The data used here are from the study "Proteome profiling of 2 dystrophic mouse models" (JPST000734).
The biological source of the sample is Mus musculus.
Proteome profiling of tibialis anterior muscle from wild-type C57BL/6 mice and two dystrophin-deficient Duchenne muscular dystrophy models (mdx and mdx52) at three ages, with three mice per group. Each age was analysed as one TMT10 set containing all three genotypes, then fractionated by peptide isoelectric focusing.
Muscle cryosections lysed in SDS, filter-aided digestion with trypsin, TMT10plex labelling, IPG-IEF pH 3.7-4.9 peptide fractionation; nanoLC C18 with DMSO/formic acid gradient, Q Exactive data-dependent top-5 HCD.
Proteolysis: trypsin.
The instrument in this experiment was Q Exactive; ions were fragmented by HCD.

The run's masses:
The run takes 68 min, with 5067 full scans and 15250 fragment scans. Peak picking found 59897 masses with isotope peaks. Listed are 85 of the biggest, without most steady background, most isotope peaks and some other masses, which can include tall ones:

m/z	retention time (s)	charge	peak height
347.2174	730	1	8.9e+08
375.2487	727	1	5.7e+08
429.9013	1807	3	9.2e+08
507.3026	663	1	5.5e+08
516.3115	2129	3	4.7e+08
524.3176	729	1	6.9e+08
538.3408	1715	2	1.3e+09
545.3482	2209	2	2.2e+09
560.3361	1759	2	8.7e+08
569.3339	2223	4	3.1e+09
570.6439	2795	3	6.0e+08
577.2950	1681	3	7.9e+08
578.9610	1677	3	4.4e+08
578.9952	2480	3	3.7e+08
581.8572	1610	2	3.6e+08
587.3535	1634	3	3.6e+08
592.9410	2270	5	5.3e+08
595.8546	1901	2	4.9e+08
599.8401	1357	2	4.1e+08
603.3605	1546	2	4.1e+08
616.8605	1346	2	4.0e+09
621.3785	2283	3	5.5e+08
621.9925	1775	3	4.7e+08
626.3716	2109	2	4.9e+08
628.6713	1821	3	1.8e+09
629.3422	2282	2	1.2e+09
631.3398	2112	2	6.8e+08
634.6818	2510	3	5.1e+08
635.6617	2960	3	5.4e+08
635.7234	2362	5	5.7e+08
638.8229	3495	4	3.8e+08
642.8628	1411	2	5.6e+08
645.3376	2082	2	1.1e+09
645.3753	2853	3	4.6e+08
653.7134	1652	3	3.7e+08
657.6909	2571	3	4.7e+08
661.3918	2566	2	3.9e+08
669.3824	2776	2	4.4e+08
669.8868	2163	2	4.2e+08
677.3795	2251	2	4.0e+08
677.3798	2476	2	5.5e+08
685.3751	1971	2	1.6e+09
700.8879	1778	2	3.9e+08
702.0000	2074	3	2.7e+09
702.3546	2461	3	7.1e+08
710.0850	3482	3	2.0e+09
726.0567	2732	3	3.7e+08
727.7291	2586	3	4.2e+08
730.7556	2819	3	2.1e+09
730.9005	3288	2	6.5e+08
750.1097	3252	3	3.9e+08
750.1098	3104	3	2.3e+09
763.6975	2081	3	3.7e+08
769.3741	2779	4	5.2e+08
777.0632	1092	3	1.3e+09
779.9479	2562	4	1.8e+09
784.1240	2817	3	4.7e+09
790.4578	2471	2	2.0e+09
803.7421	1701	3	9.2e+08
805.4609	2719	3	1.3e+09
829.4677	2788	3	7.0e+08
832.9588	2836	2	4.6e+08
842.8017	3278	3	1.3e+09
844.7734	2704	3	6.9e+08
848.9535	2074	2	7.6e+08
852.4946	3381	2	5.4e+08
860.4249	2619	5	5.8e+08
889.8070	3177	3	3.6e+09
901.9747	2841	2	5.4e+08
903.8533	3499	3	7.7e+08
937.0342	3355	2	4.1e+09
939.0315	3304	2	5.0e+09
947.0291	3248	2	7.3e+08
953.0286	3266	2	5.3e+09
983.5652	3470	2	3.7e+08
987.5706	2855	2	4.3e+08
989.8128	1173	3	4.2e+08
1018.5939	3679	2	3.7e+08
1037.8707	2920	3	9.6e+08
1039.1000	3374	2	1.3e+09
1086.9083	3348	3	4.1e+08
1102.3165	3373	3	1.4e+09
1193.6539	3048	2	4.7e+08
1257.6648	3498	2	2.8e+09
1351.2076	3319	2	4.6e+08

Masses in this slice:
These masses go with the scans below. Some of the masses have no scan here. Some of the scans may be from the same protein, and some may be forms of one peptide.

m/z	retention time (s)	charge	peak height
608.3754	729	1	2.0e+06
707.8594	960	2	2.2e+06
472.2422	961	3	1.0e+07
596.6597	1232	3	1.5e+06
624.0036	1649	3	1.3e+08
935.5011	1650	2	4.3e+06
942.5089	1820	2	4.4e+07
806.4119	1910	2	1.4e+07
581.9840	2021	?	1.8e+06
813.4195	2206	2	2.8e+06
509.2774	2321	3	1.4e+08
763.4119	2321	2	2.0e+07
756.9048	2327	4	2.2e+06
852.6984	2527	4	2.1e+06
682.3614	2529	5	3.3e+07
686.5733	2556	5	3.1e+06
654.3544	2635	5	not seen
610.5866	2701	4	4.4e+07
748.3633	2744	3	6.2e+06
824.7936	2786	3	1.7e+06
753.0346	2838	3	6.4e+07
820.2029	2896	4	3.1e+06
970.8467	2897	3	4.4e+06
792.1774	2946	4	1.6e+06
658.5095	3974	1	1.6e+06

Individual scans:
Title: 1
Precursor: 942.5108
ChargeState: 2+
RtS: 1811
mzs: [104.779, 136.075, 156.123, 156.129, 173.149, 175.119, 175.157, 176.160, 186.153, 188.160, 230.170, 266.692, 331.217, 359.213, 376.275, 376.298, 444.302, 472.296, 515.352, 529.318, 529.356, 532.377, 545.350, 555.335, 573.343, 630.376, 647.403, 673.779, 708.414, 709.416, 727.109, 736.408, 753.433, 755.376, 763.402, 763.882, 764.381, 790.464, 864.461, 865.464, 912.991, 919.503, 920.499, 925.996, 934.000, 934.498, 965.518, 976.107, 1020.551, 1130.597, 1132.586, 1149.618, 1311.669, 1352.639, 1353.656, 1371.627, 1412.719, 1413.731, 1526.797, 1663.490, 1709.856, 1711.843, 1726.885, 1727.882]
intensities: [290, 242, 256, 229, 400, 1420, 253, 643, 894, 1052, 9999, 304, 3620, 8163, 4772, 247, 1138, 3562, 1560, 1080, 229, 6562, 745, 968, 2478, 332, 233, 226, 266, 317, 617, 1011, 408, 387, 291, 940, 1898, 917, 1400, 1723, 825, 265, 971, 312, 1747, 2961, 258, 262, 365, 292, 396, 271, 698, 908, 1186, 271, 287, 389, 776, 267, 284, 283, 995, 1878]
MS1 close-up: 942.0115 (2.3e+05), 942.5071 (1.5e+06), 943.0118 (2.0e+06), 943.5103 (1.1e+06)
Best hit: [+229.1629]-ELTYQTEE[+14.0157]DRK[+229.1629] (0.90)
Fragment assignments: 136.075 is immonium Y, 230.170 is tag ion, 331.217 is a_1, 359.213 is b_1, 376.275 is y_1, 444.302 is a_2, 472.296 is b_2, 515.352 is y_2-NH3, 532.377 is y_2, 545.350 is a_3, 555.335 is b_3-H2O, 573.343 is b_3, 630.376 is y_3-NH3, 647.403 is y_3, 708.414 is a_4, 736.408 is b_4, 763.402 is y_10++, 790.464 is y_4, 864.461 is b_5, 919.503 is y_5, 934.000 is precursor-NH3++, 934.498 is precursor-NH3++ 13C, 965.518 is b_6, 1020.551 is y_6, 1130.597 is y_7-H2O, 1311.669 is y_8, 1352.639 is b_9, 1412.719 is y_9, 1413.731 is y_9 13C

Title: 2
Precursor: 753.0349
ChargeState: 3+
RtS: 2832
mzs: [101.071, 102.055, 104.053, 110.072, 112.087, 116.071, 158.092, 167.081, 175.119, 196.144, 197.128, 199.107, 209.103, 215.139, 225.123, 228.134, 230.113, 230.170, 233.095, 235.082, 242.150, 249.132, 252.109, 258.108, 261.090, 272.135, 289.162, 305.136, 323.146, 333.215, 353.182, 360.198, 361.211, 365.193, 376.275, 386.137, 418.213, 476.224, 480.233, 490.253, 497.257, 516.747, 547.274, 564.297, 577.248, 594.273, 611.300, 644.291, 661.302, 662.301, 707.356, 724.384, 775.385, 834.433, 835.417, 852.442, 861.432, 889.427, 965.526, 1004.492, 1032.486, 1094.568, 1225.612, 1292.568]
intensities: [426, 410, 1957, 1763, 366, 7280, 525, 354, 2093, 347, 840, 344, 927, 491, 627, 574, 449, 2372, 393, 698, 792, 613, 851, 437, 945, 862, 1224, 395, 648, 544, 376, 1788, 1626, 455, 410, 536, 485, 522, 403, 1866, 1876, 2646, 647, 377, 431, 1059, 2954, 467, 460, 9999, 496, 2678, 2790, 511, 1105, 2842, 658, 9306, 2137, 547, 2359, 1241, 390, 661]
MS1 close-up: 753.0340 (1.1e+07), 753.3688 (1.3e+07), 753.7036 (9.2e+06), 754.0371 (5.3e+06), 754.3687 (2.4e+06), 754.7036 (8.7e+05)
Best hit: [+229.1629]-MEGDLNE[+14.0157]MEIQLNHANR (0.90)
Fragment assignments: 101.071 is immonium Q, 102.055 is immonium E, 104.053 is immonium M, 110.072 is immonium H, 112.087 is immonium R-NH3, 158.092 is y_1-NH3, 175.119 is y_1, 209.103 is internal HA, 228.134 is internal LN, 230.113 is internal NE[+14.0157]-CO, 230.170 is tag ion, 233.095 is internal ME-CO, 242.150 is internal IQ, 249.132 is y_4++, 252.109 is internal NH, 258.108 is internal NE[+14.0157], 261.090 is internal ME, 272.135 is y_2-NH3, 289.162 is y_2, 323.146 is internal NHA, 333.215 is a_1, 360.198 is y_3, 361.211 is b_1, 365.193 is internal LNH, 418.213 is y_7-NH3++, 480.233 is y_4-NH3, 490.253 is b_2, 497.257 is y_4, 547.274 is b_3, 594.273 is y_5-NH3, 611.300 is y_5, 644.291 is b_4-H2O, 662.301 is b_4, 707.356 is y_6-NH3, 724.384 is y_6, 775.385 is b_5, 835.417 is y_7-NH3, 852.442 is y_7, 861.432 is a_6, 889.427 is b_6, 965.526 is y_8, 1004.492 is a_7, 1032.486 is b_7, 1094.568 is y_9, 1225.612 is y_10, 1292.568 is b_9

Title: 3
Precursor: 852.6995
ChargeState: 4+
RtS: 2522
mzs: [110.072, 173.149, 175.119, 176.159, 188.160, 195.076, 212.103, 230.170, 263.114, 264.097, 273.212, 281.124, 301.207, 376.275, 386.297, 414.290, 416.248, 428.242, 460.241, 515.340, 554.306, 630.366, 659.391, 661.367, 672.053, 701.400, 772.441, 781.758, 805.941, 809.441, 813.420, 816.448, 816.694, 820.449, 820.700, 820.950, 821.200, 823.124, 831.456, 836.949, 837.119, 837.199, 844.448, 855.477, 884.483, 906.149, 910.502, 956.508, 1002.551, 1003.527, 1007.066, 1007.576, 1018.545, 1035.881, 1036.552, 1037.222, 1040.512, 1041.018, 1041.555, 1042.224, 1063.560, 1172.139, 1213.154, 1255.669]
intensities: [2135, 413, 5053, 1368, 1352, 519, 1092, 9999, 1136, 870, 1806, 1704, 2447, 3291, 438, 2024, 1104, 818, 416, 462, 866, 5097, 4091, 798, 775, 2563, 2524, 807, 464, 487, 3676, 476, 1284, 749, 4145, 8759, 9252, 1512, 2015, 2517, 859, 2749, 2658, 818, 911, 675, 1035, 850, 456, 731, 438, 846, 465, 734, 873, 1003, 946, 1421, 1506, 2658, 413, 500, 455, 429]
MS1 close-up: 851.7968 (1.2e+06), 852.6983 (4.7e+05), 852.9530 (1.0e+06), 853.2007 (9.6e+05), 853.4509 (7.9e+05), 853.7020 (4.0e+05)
Best hit: [+229.1629]-AITDAAM[+15.9949]M[+15.9949]AEELK[+229.1629]K[+229.1629]EQDTSAHLER (0.90)
Fragment assignments: 110.072 is immonium H, 175.119 is y_1, 230.170 is tag ion, 273.212 is a_1, 301.207 is b_1, 386.297 is a_2, 414.290 is b_2, 515.340 is b_3, 554.306 is y_4, 630.366 is b_4, 701.400 is b_5, 772.441 is b_6, 813.420 is y_7, 855.477 is b_7-CH4SO, 1007.066 is y_13++, 1007.576 is y_13++ 13C

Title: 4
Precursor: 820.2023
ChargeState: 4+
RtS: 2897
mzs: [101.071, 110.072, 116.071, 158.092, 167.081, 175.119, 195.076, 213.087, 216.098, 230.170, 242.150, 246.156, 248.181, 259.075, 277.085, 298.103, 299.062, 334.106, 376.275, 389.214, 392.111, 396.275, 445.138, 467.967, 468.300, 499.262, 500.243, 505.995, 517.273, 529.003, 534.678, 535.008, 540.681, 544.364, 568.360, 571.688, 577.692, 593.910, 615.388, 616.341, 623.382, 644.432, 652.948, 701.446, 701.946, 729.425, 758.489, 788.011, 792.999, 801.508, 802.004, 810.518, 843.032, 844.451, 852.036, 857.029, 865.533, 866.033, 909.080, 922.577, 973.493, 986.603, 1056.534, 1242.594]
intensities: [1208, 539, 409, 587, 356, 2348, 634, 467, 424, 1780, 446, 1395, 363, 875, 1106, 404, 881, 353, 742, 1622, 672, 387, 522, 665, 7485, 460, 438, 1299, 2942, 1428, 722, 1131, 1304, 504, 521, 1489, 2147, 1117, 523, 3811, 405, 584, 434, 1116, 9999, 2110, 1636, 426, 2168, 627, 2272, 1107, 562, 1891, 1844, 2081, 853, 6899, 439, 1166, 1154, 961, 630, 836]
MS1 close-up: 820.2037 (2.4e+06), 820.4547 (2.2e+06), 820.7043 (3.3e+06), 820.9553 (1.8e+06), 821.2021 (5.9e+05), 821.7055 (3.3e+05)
Best hit: [+229.1629]-K[+229.1629]K[+229.1629]LETDISQIQGEM[+15.9949]EDIVQE[+14.0157]AR (0.90)
Fragment assignments: 101.071 is immonium Q, 158.092 is y_1-NH3, 175.119 is y_1, 216.098 is internal SQ, 230.170 is tag ion, 242.150 is internal QI, 246.156 is y_2, 259.075 is internal EM[+15.9949]-H2O, 277.085 is internal EM[+15.9949], 334.106 is internal GEM[+15.9949], 389.214 is y_3, 392.111 is internal M[+15.9949]ED, 396.275 is b_4+++, 468.300 is b_6+++, 499.262 is y_4-H2O, 500.243 is y_4-NH3, 505.995 is b_7+++, 517.273 is y_4, 535.008 is b_8+++, 577.692 is b_9+++, 593.910 is b_4++, 615.388 is b_10+++, 616.341 is y_5, 644.432 is b_5++, 701.946 is b_6++, 729.425 is y_6, 758.489 is b_7++, 792.999 is b_8-H2O++, 802.004 is b_8++, 844.451 is y_7, 857.029 is b_9-H2O++, 866.033 is b_9++, 922.577 is b_10++, 973.493 is y_8, 986.603 is b_11++, 1056.534 is y_9-CH4SO, 1242.594 is y_11-CH4SO

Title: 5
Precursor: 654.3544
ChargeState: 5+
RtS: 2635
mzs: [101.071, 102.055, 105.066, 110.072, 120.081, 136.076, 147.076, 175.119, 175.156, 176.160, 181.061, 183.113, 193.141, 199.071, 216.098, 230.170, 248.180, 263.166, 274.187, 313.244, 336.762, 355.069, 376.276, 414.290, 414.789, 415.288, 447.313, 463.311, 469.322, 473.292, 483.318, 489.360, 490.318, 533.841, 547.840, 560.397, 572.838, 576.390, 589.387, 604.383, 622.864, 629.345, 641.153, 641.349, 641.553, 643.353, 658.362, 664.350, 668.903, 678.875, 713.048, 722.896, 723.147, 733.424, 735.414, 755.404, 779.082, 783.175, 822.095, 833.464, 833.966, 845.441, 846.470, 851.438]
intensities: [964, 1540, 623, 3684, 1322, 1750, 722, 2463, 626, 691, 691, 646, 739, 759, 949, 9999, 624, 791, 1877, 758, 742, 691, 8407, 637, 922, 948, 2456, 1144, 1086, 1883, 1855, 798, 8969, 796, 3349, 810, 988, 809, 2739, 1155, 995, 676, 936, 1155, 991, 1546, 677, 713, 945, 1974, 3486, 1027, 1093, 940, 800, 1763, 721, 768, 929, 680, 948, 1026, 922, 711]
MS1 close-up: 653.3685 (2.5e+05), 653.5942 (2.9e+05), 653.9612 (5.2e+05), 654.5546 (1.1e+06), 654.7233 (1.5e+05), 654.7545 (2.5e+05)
Best hit: [+229.1629]-K[+229.1629]IQHELEEAEE[+14.0157]RADIAESQVNK[+229.1629] (0.25); or [+229.1629]-K[+229.1629]LQHELEEAEE[+14.0157]RADIAESQVNK[+229.1629] (0.25); or [+229.1629]-K[+229.1629]IQHELEEAEERADIAE[+14.0157]SQVNK[+229.1629] (0.20); or [+229.1629]-K[+229.1629]IQHELEEAEERAD[+14.0157]IAESQVNK[+229.1629] (0.10); or another sequence or form (0.20)
Fragment assignments, assuming the first: 101.071 is immonium Q, 102.055 is immonium E, 110.072 is immonium H, 216.098 is internal SQ, 230.170 is tag ion, 376.276 is y_1, 414.789 is b_3++, 415.288 is b_3++ 13C, 473.292 is y_2-NH3, 483.318 is b_4++, 490.318 is y_2, 547.840 is b_5++, 589.387 is y_3, 604.383 is b_6++, 643.353 is y_10-H2O++, 668.903 is b_7++, 733.424 is b_8++, 833.464 is b_10++, 833.966 is b_10++ 13C

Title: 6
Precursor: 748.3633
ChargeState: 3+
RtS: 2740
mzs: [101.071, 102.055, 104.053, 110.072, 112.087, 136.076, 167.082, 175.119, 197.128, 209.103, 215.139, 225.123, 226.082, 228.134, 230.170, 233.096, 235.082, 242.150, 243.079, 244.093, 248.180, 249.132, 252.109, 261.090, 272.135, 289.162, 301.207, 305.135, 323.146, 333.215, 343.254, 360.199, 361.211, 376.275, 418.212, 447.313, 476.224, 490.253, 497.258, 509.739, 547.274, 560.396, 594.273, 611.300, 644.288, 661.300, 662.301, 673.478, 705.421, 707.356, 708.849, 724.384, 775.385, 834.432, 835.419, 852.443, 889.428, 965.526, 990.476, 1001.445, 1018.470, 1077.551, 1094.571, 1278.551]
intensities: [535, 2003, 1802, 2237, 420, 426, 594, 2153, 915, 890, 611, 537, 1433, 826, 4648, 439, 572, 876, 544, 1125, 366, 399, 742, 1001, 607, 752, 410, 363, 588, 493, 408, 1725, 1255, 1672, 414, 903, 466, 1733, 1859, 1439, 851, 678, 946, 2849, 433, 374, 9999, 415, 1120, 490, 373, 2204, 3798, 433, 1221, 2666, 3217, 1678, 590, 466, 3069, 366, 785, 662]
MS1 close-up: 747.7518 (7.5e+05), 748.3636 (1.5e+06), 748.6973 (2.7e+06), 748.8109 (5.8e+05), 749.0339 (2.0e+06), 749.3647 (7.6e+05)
Against scan 2, this peptide measures about 14.01 Da lighter. Recurring here: that scan's y_3, y_4, y_4++, y_5, y_6, y_7, y_8 and y_9. Shifted by that mass: that scan's b_7 to 1018.470, b_9 to 1278.551.
Best hit: [+229.1629]-MEGDLNEMEIQLNHANR (0.99)
Fragment assignments: 101.071 is immonium Q, 102.055 is immonium E, 104.053 is immonium M, 110.072 is immonium H, 112.087 is immonium R-NH3, 175.119 is y_1, 209.103 is internal HA, 226.082 is internal NE-H2O, 228.134 is internal LN, 230.170 is tag ion, 233.096 is internal EM-CO, 242.150 is internal IQ, 243.079 is internal EM-H2O, 244.093 is internal NE, 249.132 is y_4++, 252.109 is internal NH, 261.090 is internal EM, 272.135 is y_2-NH3, 289.162 is y_2, 323.146 is internal NHA, 333.215 is a_1, 360.199 is y_3, 361.211 is b_1, 418.212 is y_7-NH3++, 490.253 is b_2, 497.258 is y_4, 547.274 is b_3, 594.273 is y_5-NH3, 611.300 is y_5, 644.288 is b_4-H2O, 662.301 is b_4, 707.356 is y_6-NH3, 724.384 is y_6, 775.385 is b_5, 835.419 is y_7-NH3, 852.443 is y_7, 889.428 is b_6, 965.526 is y_8, 990.476 is a_7, 1001.445 is b_7-NH3, 1018.470 is b_7, 1077.551 is y_9-NH3, 1094.571 is y_9, 1278.551 is b_9

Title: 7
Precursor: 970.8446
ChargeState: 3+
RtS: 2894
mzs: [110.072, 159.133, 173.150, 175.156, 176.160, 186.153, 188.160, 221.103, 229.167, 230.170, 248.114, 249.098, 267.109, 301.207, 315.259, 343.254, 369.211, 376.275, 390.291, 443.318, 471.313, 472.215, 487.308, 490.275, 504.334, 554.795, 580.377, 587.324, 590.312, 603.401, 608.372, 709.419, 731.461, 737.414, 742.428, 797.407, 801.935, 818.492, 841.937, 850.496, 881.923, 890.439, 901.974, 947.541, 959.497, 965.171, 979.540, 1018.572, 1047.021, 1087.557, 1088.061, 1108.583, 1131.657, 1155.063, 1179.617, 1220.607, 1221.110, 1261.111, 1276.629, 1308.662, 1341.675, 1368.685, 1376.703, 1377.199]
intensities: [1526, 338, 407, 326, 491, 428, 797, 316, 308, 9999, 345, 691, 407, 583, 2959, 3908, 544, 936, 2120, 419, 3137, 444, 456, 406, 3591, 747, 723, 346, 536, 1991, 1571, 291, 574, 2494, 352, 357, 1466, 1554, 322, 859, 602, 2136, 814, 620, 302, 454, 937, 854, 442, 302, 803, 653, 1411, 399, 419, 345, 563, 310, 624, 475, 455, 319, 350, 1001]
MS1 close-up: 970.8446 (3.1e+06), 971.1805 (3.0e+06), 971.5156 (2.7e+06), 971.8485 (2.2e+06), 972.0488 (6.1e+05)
Best hit: none found

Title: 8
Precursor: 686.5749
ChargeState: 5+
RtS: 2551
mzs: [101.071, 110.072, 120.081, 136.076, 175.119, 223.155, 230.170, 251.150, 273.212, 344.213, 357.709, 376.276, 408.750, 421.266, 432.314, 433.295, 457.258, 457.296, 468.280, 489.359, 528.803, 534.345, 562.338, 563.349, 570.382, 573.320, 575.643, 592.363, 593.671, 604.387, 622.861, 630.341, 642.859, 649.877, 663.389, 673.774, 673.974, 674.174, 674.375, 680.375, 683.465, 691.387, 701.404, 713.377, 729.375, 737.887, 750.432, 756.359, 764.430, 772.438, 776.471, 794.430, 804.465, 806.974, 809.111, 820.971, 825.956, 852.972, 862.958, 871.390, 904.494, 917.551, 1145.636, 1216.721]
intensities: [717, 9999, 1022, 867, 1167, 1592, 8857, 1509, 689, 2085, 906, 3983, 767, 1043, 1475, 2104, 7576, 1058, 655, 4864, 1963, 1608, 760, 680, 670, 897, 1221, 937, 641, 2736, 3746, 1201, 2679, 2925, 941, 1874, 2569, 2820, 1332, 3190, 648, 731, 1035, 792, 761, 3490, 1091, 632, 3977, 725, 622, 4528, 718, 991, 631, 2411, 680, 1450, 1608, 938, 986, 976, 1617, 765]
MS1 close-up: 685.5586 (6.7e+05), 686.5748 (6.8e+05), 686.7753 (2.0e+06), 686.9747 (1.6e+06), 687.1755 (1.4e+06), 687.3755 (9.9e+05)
Best hit: [+229.1629]-NTQGM[+15.9949]LK[+229.1629]DTQLHLDDALRGQDDLK[+229.1629] (0.99)
Fragment assignments: 101.071 is immonium Q, 110.072 is immonium H, 230.170 is tag ion, 344.213 is b_1, 376.276 is y_1, 489.359 is y_2, 573.320 is b_3, 575.643 is y_13+++, 604.387 is y_3, 622.861 is y_9++, 630.341 is b_4, 673.774 is precursor-CH4SO^5, 673.974 is precursor-CH4SO^5 13C, 674.174 is precursor-CH4SO^5 13C2, 674.375 is precursor-CH4SO^5 13C3, 680.375 is y_10++, 701.404 is y_4-H2O, 713.377 is b_5-CH4SO, 729.375 is y_11-NH3++, 737.887 is y_11++, 794.430 is y_12++, 852.972 is b_11++, 862.958 is y_13++, 904.494 is y_6

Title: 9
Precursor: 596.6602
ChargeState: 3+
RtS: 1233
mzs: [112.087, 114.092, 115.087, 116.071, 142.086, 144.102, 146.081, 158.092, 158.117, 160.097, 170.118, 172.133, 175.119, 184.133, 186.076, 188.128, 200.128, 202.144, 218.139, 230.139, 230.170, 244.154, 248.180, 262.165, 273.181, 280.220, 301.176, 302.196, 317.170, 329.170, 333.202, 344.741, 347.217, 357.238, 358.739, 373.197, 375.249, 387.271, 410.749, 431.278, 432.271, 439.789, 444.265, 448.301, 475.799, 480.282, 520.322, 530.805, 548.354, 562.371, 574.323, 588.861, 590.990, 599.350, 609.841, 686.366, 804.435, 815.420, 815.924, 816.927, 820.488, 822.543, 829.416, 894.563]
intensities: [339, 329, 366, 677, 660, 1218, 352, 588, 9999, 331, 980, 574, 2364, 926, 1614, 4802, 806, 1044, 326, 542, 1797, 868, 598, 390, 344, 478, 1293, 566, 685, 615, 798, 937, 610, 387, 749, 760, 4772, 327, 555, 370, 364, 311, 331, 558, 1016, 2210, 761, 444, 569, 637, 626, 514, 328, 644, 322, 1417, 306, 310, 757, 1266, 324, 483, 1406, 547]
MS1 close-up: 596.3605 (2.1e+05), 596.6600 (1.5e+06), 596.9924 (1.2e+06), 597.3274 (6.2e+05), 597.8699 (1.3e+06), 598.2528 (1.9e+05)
Best hit: [+229.1629]-K[+229.1629]EQDTSAH[+15.9949]LER (0.90)
Fragment assignments: 112.087 is immonium R-NH3, 158.092 is y_1-NH3, 175.119 is y_1, 230.170 is tag ion, 358.739 is b_2++, 480.282 is b_4++, 530.805 is b_5++, 574.323 is b_6++, 590.990 is precursor-NH3+++, 609.841 is b_7++, 686.366 is b_8++, 829.416 is y_7

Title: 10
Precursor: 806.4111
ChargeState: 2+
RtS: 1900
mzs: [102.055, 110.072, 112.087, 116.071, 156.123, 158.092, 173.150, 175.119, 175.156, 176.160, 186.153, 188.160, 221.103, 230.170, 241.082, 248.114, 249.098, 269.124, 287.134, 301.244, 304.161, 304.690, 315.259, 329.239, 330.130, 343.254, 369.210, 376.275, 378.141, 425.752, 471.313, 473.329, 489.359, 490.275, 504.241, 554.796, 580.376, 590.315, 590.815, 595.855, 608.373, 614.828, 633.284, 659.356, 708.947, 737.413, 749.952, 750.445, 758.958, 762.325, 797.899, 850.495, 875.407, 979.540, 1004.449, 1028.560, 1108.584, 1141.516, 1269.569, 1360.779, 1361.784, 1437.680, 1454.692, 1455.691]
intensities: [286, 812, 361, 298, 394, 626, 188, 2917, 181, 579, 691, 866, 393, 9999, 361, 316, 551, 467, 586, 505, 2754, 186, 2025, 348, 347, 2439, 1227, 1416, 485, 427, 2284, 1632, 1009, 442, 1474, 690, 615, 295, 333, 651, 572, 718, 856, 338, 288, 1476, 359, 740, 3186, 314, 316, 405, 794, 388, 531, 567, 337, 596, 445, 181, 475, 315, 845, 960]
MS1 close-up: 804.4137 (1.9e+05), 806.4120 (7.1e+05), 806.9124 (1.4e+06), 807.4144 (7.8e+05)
Best hit: [+229.1629]-IQHELEEAEER (0.50); or [+229.1629]-LQHELEEAEER (0.50)
Fragment assignments, assuming the first: 102.055 is immonium E, 110.072 is immonium H, 112.087 is immonium R-NH3, 158.092 is y_1-NH3, 175.119 is y_1, 230.170 is tag ion, 287.134 is y_2-NH3, 304.161 is y_2, 315.259 is a_1, 330.130 is internal EEA, 343.254 is b_1, 425.752 is b_5++, 471.313 is b_2, 490.275 is b_6++, 504.241 is y_4, 554.796 is b_7++, 580.376 is a_3, 590.315 is b_8++, 590.815 is b_8++ 13C, 608.373 is b_3, 633.284 is y_5, 737.413 is b_4, 762.325 is y_6, 797.899 is precursor-NH3++, 850.495 is b_5, 875.407 is y_7, 979.540 is b_6, 1004.449 is y_8, 1108.584 is b_7, 1141.516 is y_9, 1269.569 is y_10

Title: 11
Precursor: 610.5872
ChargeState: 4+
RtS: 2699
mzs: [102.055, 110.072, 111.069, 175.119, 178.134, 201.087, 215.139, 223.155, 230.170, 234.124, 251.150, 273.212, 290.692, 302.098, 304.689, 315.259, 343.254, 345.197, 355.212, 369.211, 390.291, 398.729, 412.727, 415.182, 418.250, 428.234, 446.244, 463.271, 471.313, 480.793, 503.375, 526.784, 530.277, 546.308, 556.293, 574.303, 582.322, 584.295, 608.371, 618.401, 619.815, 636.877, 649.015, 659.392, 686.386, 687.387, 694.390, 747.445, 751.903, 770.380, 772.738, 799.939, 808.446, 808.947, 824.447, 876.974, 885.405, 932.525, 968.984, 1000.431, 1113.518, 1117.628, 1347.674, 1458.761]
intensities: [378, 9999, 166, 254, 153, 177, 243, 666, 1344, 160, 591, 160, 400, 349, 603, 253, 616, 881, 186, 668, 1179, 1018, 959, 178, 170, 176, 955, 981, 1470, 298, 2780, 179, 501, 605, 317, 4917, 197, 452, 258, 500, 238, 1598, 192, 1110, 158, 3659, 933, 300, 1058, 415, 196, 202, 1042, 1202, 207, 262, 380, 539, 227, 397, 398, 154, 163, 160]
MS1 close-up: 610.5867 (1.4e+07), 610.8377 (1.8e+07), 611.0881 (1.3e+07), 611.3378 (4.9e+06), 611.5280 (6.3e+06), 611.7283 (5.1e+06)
Best hit: no reliable match

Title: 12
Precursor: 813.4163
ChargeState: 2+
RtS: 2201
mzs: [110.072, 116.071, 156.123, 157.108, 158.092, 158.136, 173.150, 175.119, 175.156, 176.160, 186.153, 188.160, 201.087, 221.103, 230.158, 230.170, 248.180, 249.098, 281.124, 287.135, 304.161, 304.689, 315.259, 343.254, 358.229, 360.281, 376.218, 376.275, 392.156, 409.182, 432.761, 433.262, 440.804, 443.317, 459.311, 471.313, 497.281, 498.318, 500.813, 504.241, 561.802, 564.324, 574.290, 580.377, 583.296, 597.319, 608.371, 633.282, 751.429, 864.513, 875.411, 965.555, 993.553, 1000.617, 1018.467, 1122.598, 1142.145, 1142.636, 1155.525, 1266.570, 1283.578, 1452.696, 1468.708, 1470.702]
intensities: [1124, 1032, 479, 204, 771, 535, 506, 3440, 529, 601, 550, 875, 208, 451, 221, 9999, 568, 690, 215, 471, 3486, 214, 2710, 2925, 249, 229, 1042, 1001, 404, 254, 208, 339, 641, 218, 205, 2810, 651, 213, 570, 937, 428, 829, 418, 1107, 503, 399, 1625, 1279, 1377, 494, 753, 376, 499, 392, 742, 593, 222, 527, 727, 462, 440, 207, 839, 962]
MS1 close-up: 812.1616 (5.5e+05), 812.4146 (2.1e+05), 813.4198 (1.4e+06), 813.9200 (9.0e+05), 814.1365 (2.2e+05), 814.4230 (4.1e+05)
Best hit: [+229.1629]-IQHE[+14.0157]LEEAEER (0.45); or [+229.1629]-LQHE[+14.0157]LEEAEER (0.45)
Fragment assignments, assuming the first: 110.072 is immonium H, 157.108 is y_1-H2O, 158.092 is y_1-NH3, 175.119 is y_1, 201.087 is internal EA, 230.170 is tag ion, 281.124 is internal HE[+14.0157], 287.135 is y_2-NH3, 304.161 is y_2, 315.259 is a_1, 343.254 is b_1, 409.182 is internal QHE[+14.0157], 432.761 is b_5++, 443.317 is a_2, 471.313 is b_2, 497.281 is b_6++, 504.241 is y_4, 561.802 is b_7++, 580.377 is a_3, 597.319 is b_8++, 608.371 is b_3, 633.282 is y_5, 751.429 is b_4, 864.513 is b_5, 875.411 is y_7, 965.555 is a_6, 993.553 is b_6, 1018.467 is y_8, 1122.598 is b_7, 1155.525 is y_9, 1283.578 is y_10

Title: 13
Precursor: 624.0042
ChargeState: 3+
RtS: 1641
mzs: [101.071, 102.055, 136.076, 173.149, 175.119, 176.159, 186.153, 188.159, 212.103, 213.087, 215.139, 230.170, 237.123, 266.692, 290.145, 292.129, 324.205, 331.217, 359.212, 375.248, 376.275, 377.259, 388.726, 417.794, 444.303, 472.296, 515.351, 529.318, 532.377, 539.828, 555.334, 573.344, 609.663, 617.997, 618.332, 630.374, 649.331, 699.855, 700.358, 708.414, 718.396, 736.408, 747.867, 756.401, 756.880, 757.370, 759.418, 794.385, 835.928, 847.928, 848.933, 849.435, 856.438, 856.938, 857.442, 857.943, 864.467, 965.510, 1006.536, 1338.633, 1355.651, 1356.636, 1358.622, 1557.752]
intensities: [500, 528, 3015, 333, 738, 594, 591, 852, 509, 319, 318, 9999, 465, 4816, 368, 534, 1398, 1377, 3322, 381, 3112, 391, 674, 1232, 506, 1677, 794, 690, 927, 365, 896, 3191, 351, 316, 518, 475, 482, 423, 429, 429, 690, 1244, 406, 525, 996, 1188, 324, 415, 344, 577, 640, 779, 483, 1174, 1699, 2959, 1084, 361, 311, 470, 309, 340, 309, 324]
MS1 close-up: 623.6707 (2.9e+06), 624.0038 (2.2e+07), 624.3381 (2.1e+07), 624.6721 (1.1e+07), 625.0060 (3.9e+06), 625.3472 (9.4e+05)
Compared with scan 1, this peptide measures about 14.02 Da lighter. Recurring here: scan 1's b_1, b_2, b_3, b_4, b_5, b_6, y_1 and y_2. Shifted by that mass, divided by the ion's charge: that scan's b_9 to 1338.633, y_6 to 1006.536, y_10++ to 756.401.
Best hit: [+229.1629]-ELTYQTEEDRK[+229.1629] (0.99)
Fragment assignments: 101.071 is immonium Q, 102.055 is immonium E, 136.076 is immonium Y, 215.139 is internal LT, 230.170 is tag ion, 266.692 is y_2++, 292.129 is internal YQ, 324.205 is y_3++, 331.217 is a_1, 359.212 is b_1, 376.275 is y_1, 388.726 is y_4++, 444.303 is a_2, 472.296 is b_2, 515.351 is y_2-NH3, 532.377 is y_2, 555.334 is b_3-H2O, 573.344 is b_3, 617.997 is precursor-H2O+++, 618.332 is precursor-NH3+++, 630.374 is y_3-NH3, 649.331 is y_8++, 699.855 is y_9++, 700.358 is y_9++ 13C, 708.414 is a_4, 718.396 is b_4-H2O, 736.408 is b_4, 747.867 is b_10++, 756.401 is y_10++, 759.418 is y_4-NH3, 864.467 is b_5, 965.510 is b_6, 1006.536 is y_6, 1338.633 is b_9

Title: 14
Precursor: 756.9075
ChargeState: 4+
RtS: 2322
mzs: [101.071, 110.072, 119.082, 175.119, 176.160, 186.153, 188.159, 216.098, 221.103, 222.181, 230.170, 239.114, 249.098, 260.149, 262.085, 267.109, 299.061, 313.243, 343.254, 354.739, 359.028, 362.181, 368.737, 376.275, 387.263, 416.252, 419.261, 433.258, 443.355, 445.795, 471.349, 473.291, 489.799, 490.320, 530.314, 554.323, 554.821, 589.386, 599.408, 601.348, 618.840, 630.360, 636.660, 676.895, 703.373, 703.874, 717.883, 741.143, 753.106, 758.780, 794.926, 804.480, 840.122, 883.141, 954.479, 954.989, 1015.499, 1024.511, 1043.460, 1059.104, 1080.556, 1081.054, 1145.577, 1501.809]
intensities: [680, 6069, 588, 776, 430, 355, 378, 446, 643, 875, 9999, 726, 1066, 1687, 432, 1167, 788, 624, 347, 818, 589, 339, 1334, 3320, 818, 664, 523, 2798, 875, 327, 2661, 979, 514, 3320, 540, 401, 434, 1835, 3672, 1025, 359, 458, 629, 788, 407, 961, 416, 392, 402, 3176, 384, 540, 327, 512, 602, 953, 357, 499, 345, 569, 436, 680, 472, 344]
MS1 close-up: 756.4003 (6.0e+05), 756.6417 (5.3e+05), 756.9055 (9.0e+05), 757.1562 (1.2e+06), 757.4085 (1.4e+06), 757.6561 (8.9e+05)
Best hit: K[+229.1629]IQHELEEAEERADIAESQVNK[+229.1629] (0.35); or K[+229.1629]LQHELEEAEERADIAESQVNK[+229.1629] (0.35); or [+229.1629]-KIQHELEEAEERADIAESQVNK[+229.1629] (0.25)
Fragment assignments, assuming the first: 101.071 is immonium Q, 110.072 is immonium H, 216.098 is internal SQ, 230.170 is tag ion, 239.114 is internal HE-CO, 249.098 is internal HE-H2O, 267.109 is internal HE, 368.737 is b_4++, 376.275 is y_1, 433.258 is b_5++, 443.355 is a_2, 471.349 is b_2, 473.291 is y_2-NH3, 489.799 is b_6++, 490.320 is y_2, 554.323 is b_7++, 554.821 is b_7++ 13C, 589.386 is y_3, 599.408 is b_3, 618.840 is b_8++, 636.660 is b_14+++, 794.926 is y_12++, 804.480 is y_5, 954.479 is b_14++, 954.989 is b_14++ 13C, 1015.499 is y_16-NH3++, 1080.556 is y_17++, 1081.054 is y_17++ 13C, 1145.577 is b_18-H2O++

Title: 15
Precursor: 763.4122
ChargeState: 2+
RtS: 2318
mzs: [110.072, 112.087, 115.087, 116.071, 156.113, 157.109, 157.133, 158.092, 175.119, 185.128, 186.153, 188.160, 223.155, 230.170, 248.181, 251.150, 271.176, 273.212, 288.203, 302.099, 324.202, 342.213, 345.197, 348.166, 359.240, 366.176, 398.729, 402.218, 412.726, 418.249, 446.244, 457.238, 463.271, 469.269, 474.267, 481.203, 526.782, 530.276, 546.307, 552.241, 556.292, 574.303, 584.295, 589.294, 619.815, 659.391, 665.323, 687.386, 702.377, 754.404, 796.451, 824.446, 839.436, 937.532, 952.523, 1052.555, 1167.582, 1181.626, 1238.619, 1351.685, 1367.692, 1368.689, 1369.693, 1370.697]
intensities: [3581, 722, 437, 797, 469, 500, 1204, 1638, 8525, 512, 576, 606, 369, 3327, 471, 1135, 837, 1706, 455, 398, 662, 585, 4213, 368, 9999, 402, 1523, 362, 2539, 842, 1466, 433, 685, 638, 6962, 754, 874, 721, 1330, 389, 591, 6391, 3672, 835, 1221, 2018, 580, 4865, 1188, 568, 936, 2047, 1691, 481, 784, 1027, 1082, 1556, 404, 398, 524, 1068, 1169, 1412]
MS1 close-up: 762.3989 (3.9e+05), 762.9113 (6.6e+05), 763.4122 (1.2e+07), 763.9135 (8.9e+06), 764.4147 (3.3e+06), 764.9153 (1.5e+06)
Best hit: [+229.1629]-DTQLHLDDALR (0.99)
Fragment assignments: 110.072 is immonium H, 112.087 is immonium R-NH3, 157.109 is y_1-H2O, 157.133 is internal AL-CO, 158.092 is y_1-NH3, 175.119 is y_1, 185.128 is internal AL, 223.155 is internal LH-CO, 230.170 is tag ion, 251.150 is internal LH, 271.176 is y_2-NH3, 288.203 is y_2, 302.099 is internal DDA, 342.213 is y_3-NH3, 345.197 is b_1, 359.240 is y_3, 366.176 is internal HLD, 412.726 is b_5++, 418.249 is a_2, 446.244 is b_2, 457.238 is y_4-NH3, 469.269 is b_6++, 474.267 is y_4, 481.203 is internal HLDD, 526.782 is b_7++, 546.307 is a_3, 556.292 is b_3-H2O, 574.303 is b_3, 584.295 is b_8++, 589.294 is y_5, 619.815 is b_9++, 659.391 is a_4, 687.386 is b_4, 702.377 is y_6, 754.404 is precursor-H2O++, 796.451 is a_5, 824.446 is b_5, 839.436 is y_7, 937.532 is b_6, 952.523 is y_8, 1052.555 is b_7, 1167.582 is b_8, 1181.626 is y_10, 1238.619 is b_9

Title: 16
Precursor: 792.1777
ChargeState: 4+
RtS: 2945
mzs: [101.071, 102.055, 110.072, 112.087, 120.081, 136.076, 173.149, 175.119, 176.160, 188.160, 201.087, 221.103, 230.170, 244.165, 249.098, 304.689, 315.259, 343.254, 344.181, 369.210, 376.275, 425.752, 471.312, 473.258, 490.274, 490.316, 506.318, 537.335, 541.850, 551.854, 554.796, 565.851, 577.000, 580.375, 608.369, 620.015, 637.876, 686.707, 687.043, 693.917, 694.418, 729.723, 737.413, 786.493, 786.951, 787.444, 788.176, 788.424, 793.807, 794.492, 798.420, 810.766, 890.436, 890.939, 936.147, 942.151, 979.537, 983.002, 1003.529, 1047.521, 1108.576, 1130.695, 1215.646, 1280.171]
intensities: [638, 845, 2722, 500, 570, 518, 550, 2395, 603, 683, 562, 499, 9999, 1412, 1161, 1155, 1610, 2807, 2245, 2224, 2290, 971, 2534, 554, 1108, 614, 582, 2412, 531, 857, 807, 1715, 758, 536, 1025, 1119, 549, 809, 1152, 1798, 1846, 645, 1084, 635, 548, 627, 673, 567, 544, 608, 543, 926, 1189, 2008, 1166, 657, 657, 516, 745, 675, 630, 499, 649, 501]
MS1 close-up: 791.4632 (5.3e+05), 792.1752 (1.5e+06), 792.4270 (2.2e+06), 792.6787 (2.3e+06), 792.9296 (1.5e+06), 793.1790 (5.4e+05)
Best hit: [+229.1629]-IQHELEEAEERADIAESQVNK[+229.1629]LR (0.50); or [+229.1629]-LQHELEEAEERADIAESQVNK[+229.1629]LR (0.50)
Fragment assignments, assuming the first: 101.071 is immonium Q, 102.055 is immonium E, 110.072 is immonium H, 112.087 is immonium R-NH3, 175.119 is y_1, 201.087 is internal EA, 230.170 is tag ion, 304.689 is b_3++, 315.259 is a_1, 343.254 is b_1, 369.210 is b_4++, 425.752 is b_5++, 471.312 is b_2, 490.274 is b_6++, 537.335 is y_7++, 554.796 is b_7++, 577.000 is y_13+++, 580.375 is a_3, 608.369 is b_3, 620.015 is y_14+++, 686.707 is y_16+++, 687.043 is y_16+++ 13C, 693.917 is y_10++, 694.418 is y_10++ 13C, 729.723 is y_17+++, 737.413 is b_4, 786.951 is y_12++, 890.436 is b_13++, 890.939 is b_13++ 13C, 979.537 is b_6, 1108.576 is b_7

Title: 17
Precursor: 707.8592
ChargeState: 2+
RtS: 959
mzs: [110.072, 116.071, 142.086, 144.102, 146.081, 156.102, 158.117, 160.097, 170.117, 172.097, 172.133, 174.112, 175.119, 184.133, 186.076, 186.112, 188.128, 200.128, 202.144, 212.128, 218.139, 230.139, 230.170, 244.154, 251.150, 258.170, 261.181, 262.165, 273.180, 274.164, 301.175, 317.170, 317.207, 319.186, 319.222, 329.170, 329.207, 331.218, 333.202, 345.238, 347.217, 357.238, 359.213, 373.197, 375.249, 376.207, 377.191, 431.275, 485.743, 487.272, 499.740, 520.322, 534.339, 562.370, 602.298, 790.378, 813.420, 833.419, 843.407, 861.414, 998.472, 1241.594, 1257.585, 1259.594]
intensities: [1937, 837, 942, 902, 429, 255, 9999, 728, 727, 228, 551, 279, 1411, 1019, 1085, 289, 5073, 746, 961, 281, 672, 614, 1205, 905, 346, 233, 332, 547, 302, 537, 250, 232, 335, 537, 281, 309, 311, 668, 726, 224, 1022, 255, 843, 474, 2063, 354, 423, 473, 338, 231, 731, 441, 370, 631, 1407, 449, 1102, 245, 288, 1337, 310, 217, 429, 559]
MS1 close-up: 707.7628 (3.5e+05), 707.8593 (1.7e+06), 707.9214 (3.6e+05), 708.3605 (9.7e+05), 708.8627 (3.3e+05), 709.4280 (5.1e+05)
Best hit: [+229.1629]-EQDTSAHLER (0.99)
Fragment assignments: 110.072 is immonium H, 175.119 is y_1, 230.170 is tag ion, 331.218 is a_1, 359.213 is b_1, 487.272 is b_2, 499.740 is b_7++, 602.298 is b_3, 790.378 is b_5, 813.420 is y_7, 833.419 is a_6, 843.407 is b_6-H2O, 861.414 is b_6, 998.472 is b_7

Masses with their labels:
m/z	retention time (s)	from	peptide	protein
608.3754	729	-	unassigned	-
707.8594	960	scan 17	[+229.1629]-EQDTSAHLER	Myh4 (or a close relative)
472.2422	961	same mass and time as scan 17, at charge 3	[+229.1629]-EQDTSAHLER	Myh4 (or a close relative)
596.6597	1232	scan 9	[+229.1629]-K[+229.1629]EQDTSAH[+15.9949]LER	Myh4 (or a close relative)
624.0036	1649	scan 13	[+229.1629]-ELTYQTEEDRK[+229.1629]	Myh4 (or a close relative)
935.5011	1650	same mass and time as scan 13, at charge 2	[+229.1629]-ELTYQTEEDRK[+229.1629]	Myh4 (or a close relative)
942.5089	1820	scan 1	[+229.1629]-ELTYQTEE[+14.0157]DRK[+229.1629]	Myh4 (or a close relative)
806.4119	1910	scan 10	[+229.1629]-IQHELEEAEER (I or L uncertain)	Myh4 (or a close relative)
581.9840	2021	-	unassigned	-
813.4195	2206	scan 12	[+229.1629]-IQHE[+14.0157]LEEAEER (I or L uncertain)	Myh4 (or a close relative)
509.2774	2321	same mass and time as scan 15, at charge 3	[+229.1629]-DTQLHLDDALR	Myh4 (or a close relative)
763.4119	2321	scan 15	[+229.1629]-DTQLHLDDALR	Myh4 (or a close relative)
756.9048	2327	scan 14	K[+229.1629]IQHELEEAEERADIAESQVNK[+229.1629] (site uncertain)	Myh4 (or a close relative)
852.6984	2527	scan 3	[+229.1629]-AITDAAM[+15.9949]M[+15.9949]AEELK[+229.1629]K[+229.1629]EQDTSAHLER	Myh4 (or a close relative)
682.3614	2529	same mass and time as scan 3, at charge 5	[+229.1629]-AITDAAM[+15.9949]M[+15.9949]AEELK[+229.1629]K[+229.1629]EQDTSAHLER	Myh4 (or a close relative)
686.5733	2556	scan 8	[+229.1629]-NTQGM[+15.9949]LK[+229.1629]DTQLHLDDALRGQDDLK[+229.1629]	Myh4
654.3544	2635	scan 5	[+229.1629]-K[+229.1629]IQHELEEAEE[+14.0157]RADIAESQVNK[+229.1629] (only a guess)	Myh4 (or a close relative), if the peptide is right
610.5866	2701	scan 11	unassigned	-
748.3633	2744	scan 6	[+229.1629]-MEGDLNEMEIQLNHANR	Myh4 (or a close relative)
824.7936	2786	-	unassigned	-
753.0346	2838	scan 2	[+229.1629]-MEGDLNE[+14.0157]MEIQLNHANR	Myh4 (or a close relative)
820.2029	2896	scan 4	[+229.1629]-K[+229.1629]K[+229.1629]LETDISQIQGEM[+15.9949]EDIVQE[+14.0157]AR	Myh4 (or a close relative)
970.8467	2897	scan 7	unassigned	-
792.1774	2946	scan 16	[+229.1629]-IQHELEEAEERADIAESQVNK[+229.1629]LR (I or L uncertain)	Myh4 (or a close relative)
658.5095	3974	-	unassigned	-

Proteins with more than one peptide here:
- Scans 1, 2, 3, 4, 6, 8, 9, 10, 12, 13, 14, 15, 16 and 17: 11 peptides of Myosin-4 (Myh4, Q5SX39). These scans cover residues 1622-1638, 1649-1672, 1732-1753, 1762-1785, 1853-1863 and 1902-1925 of its 1939 residues. 10 of the peptides could also come from a close relative. Scan 5 may belong here too.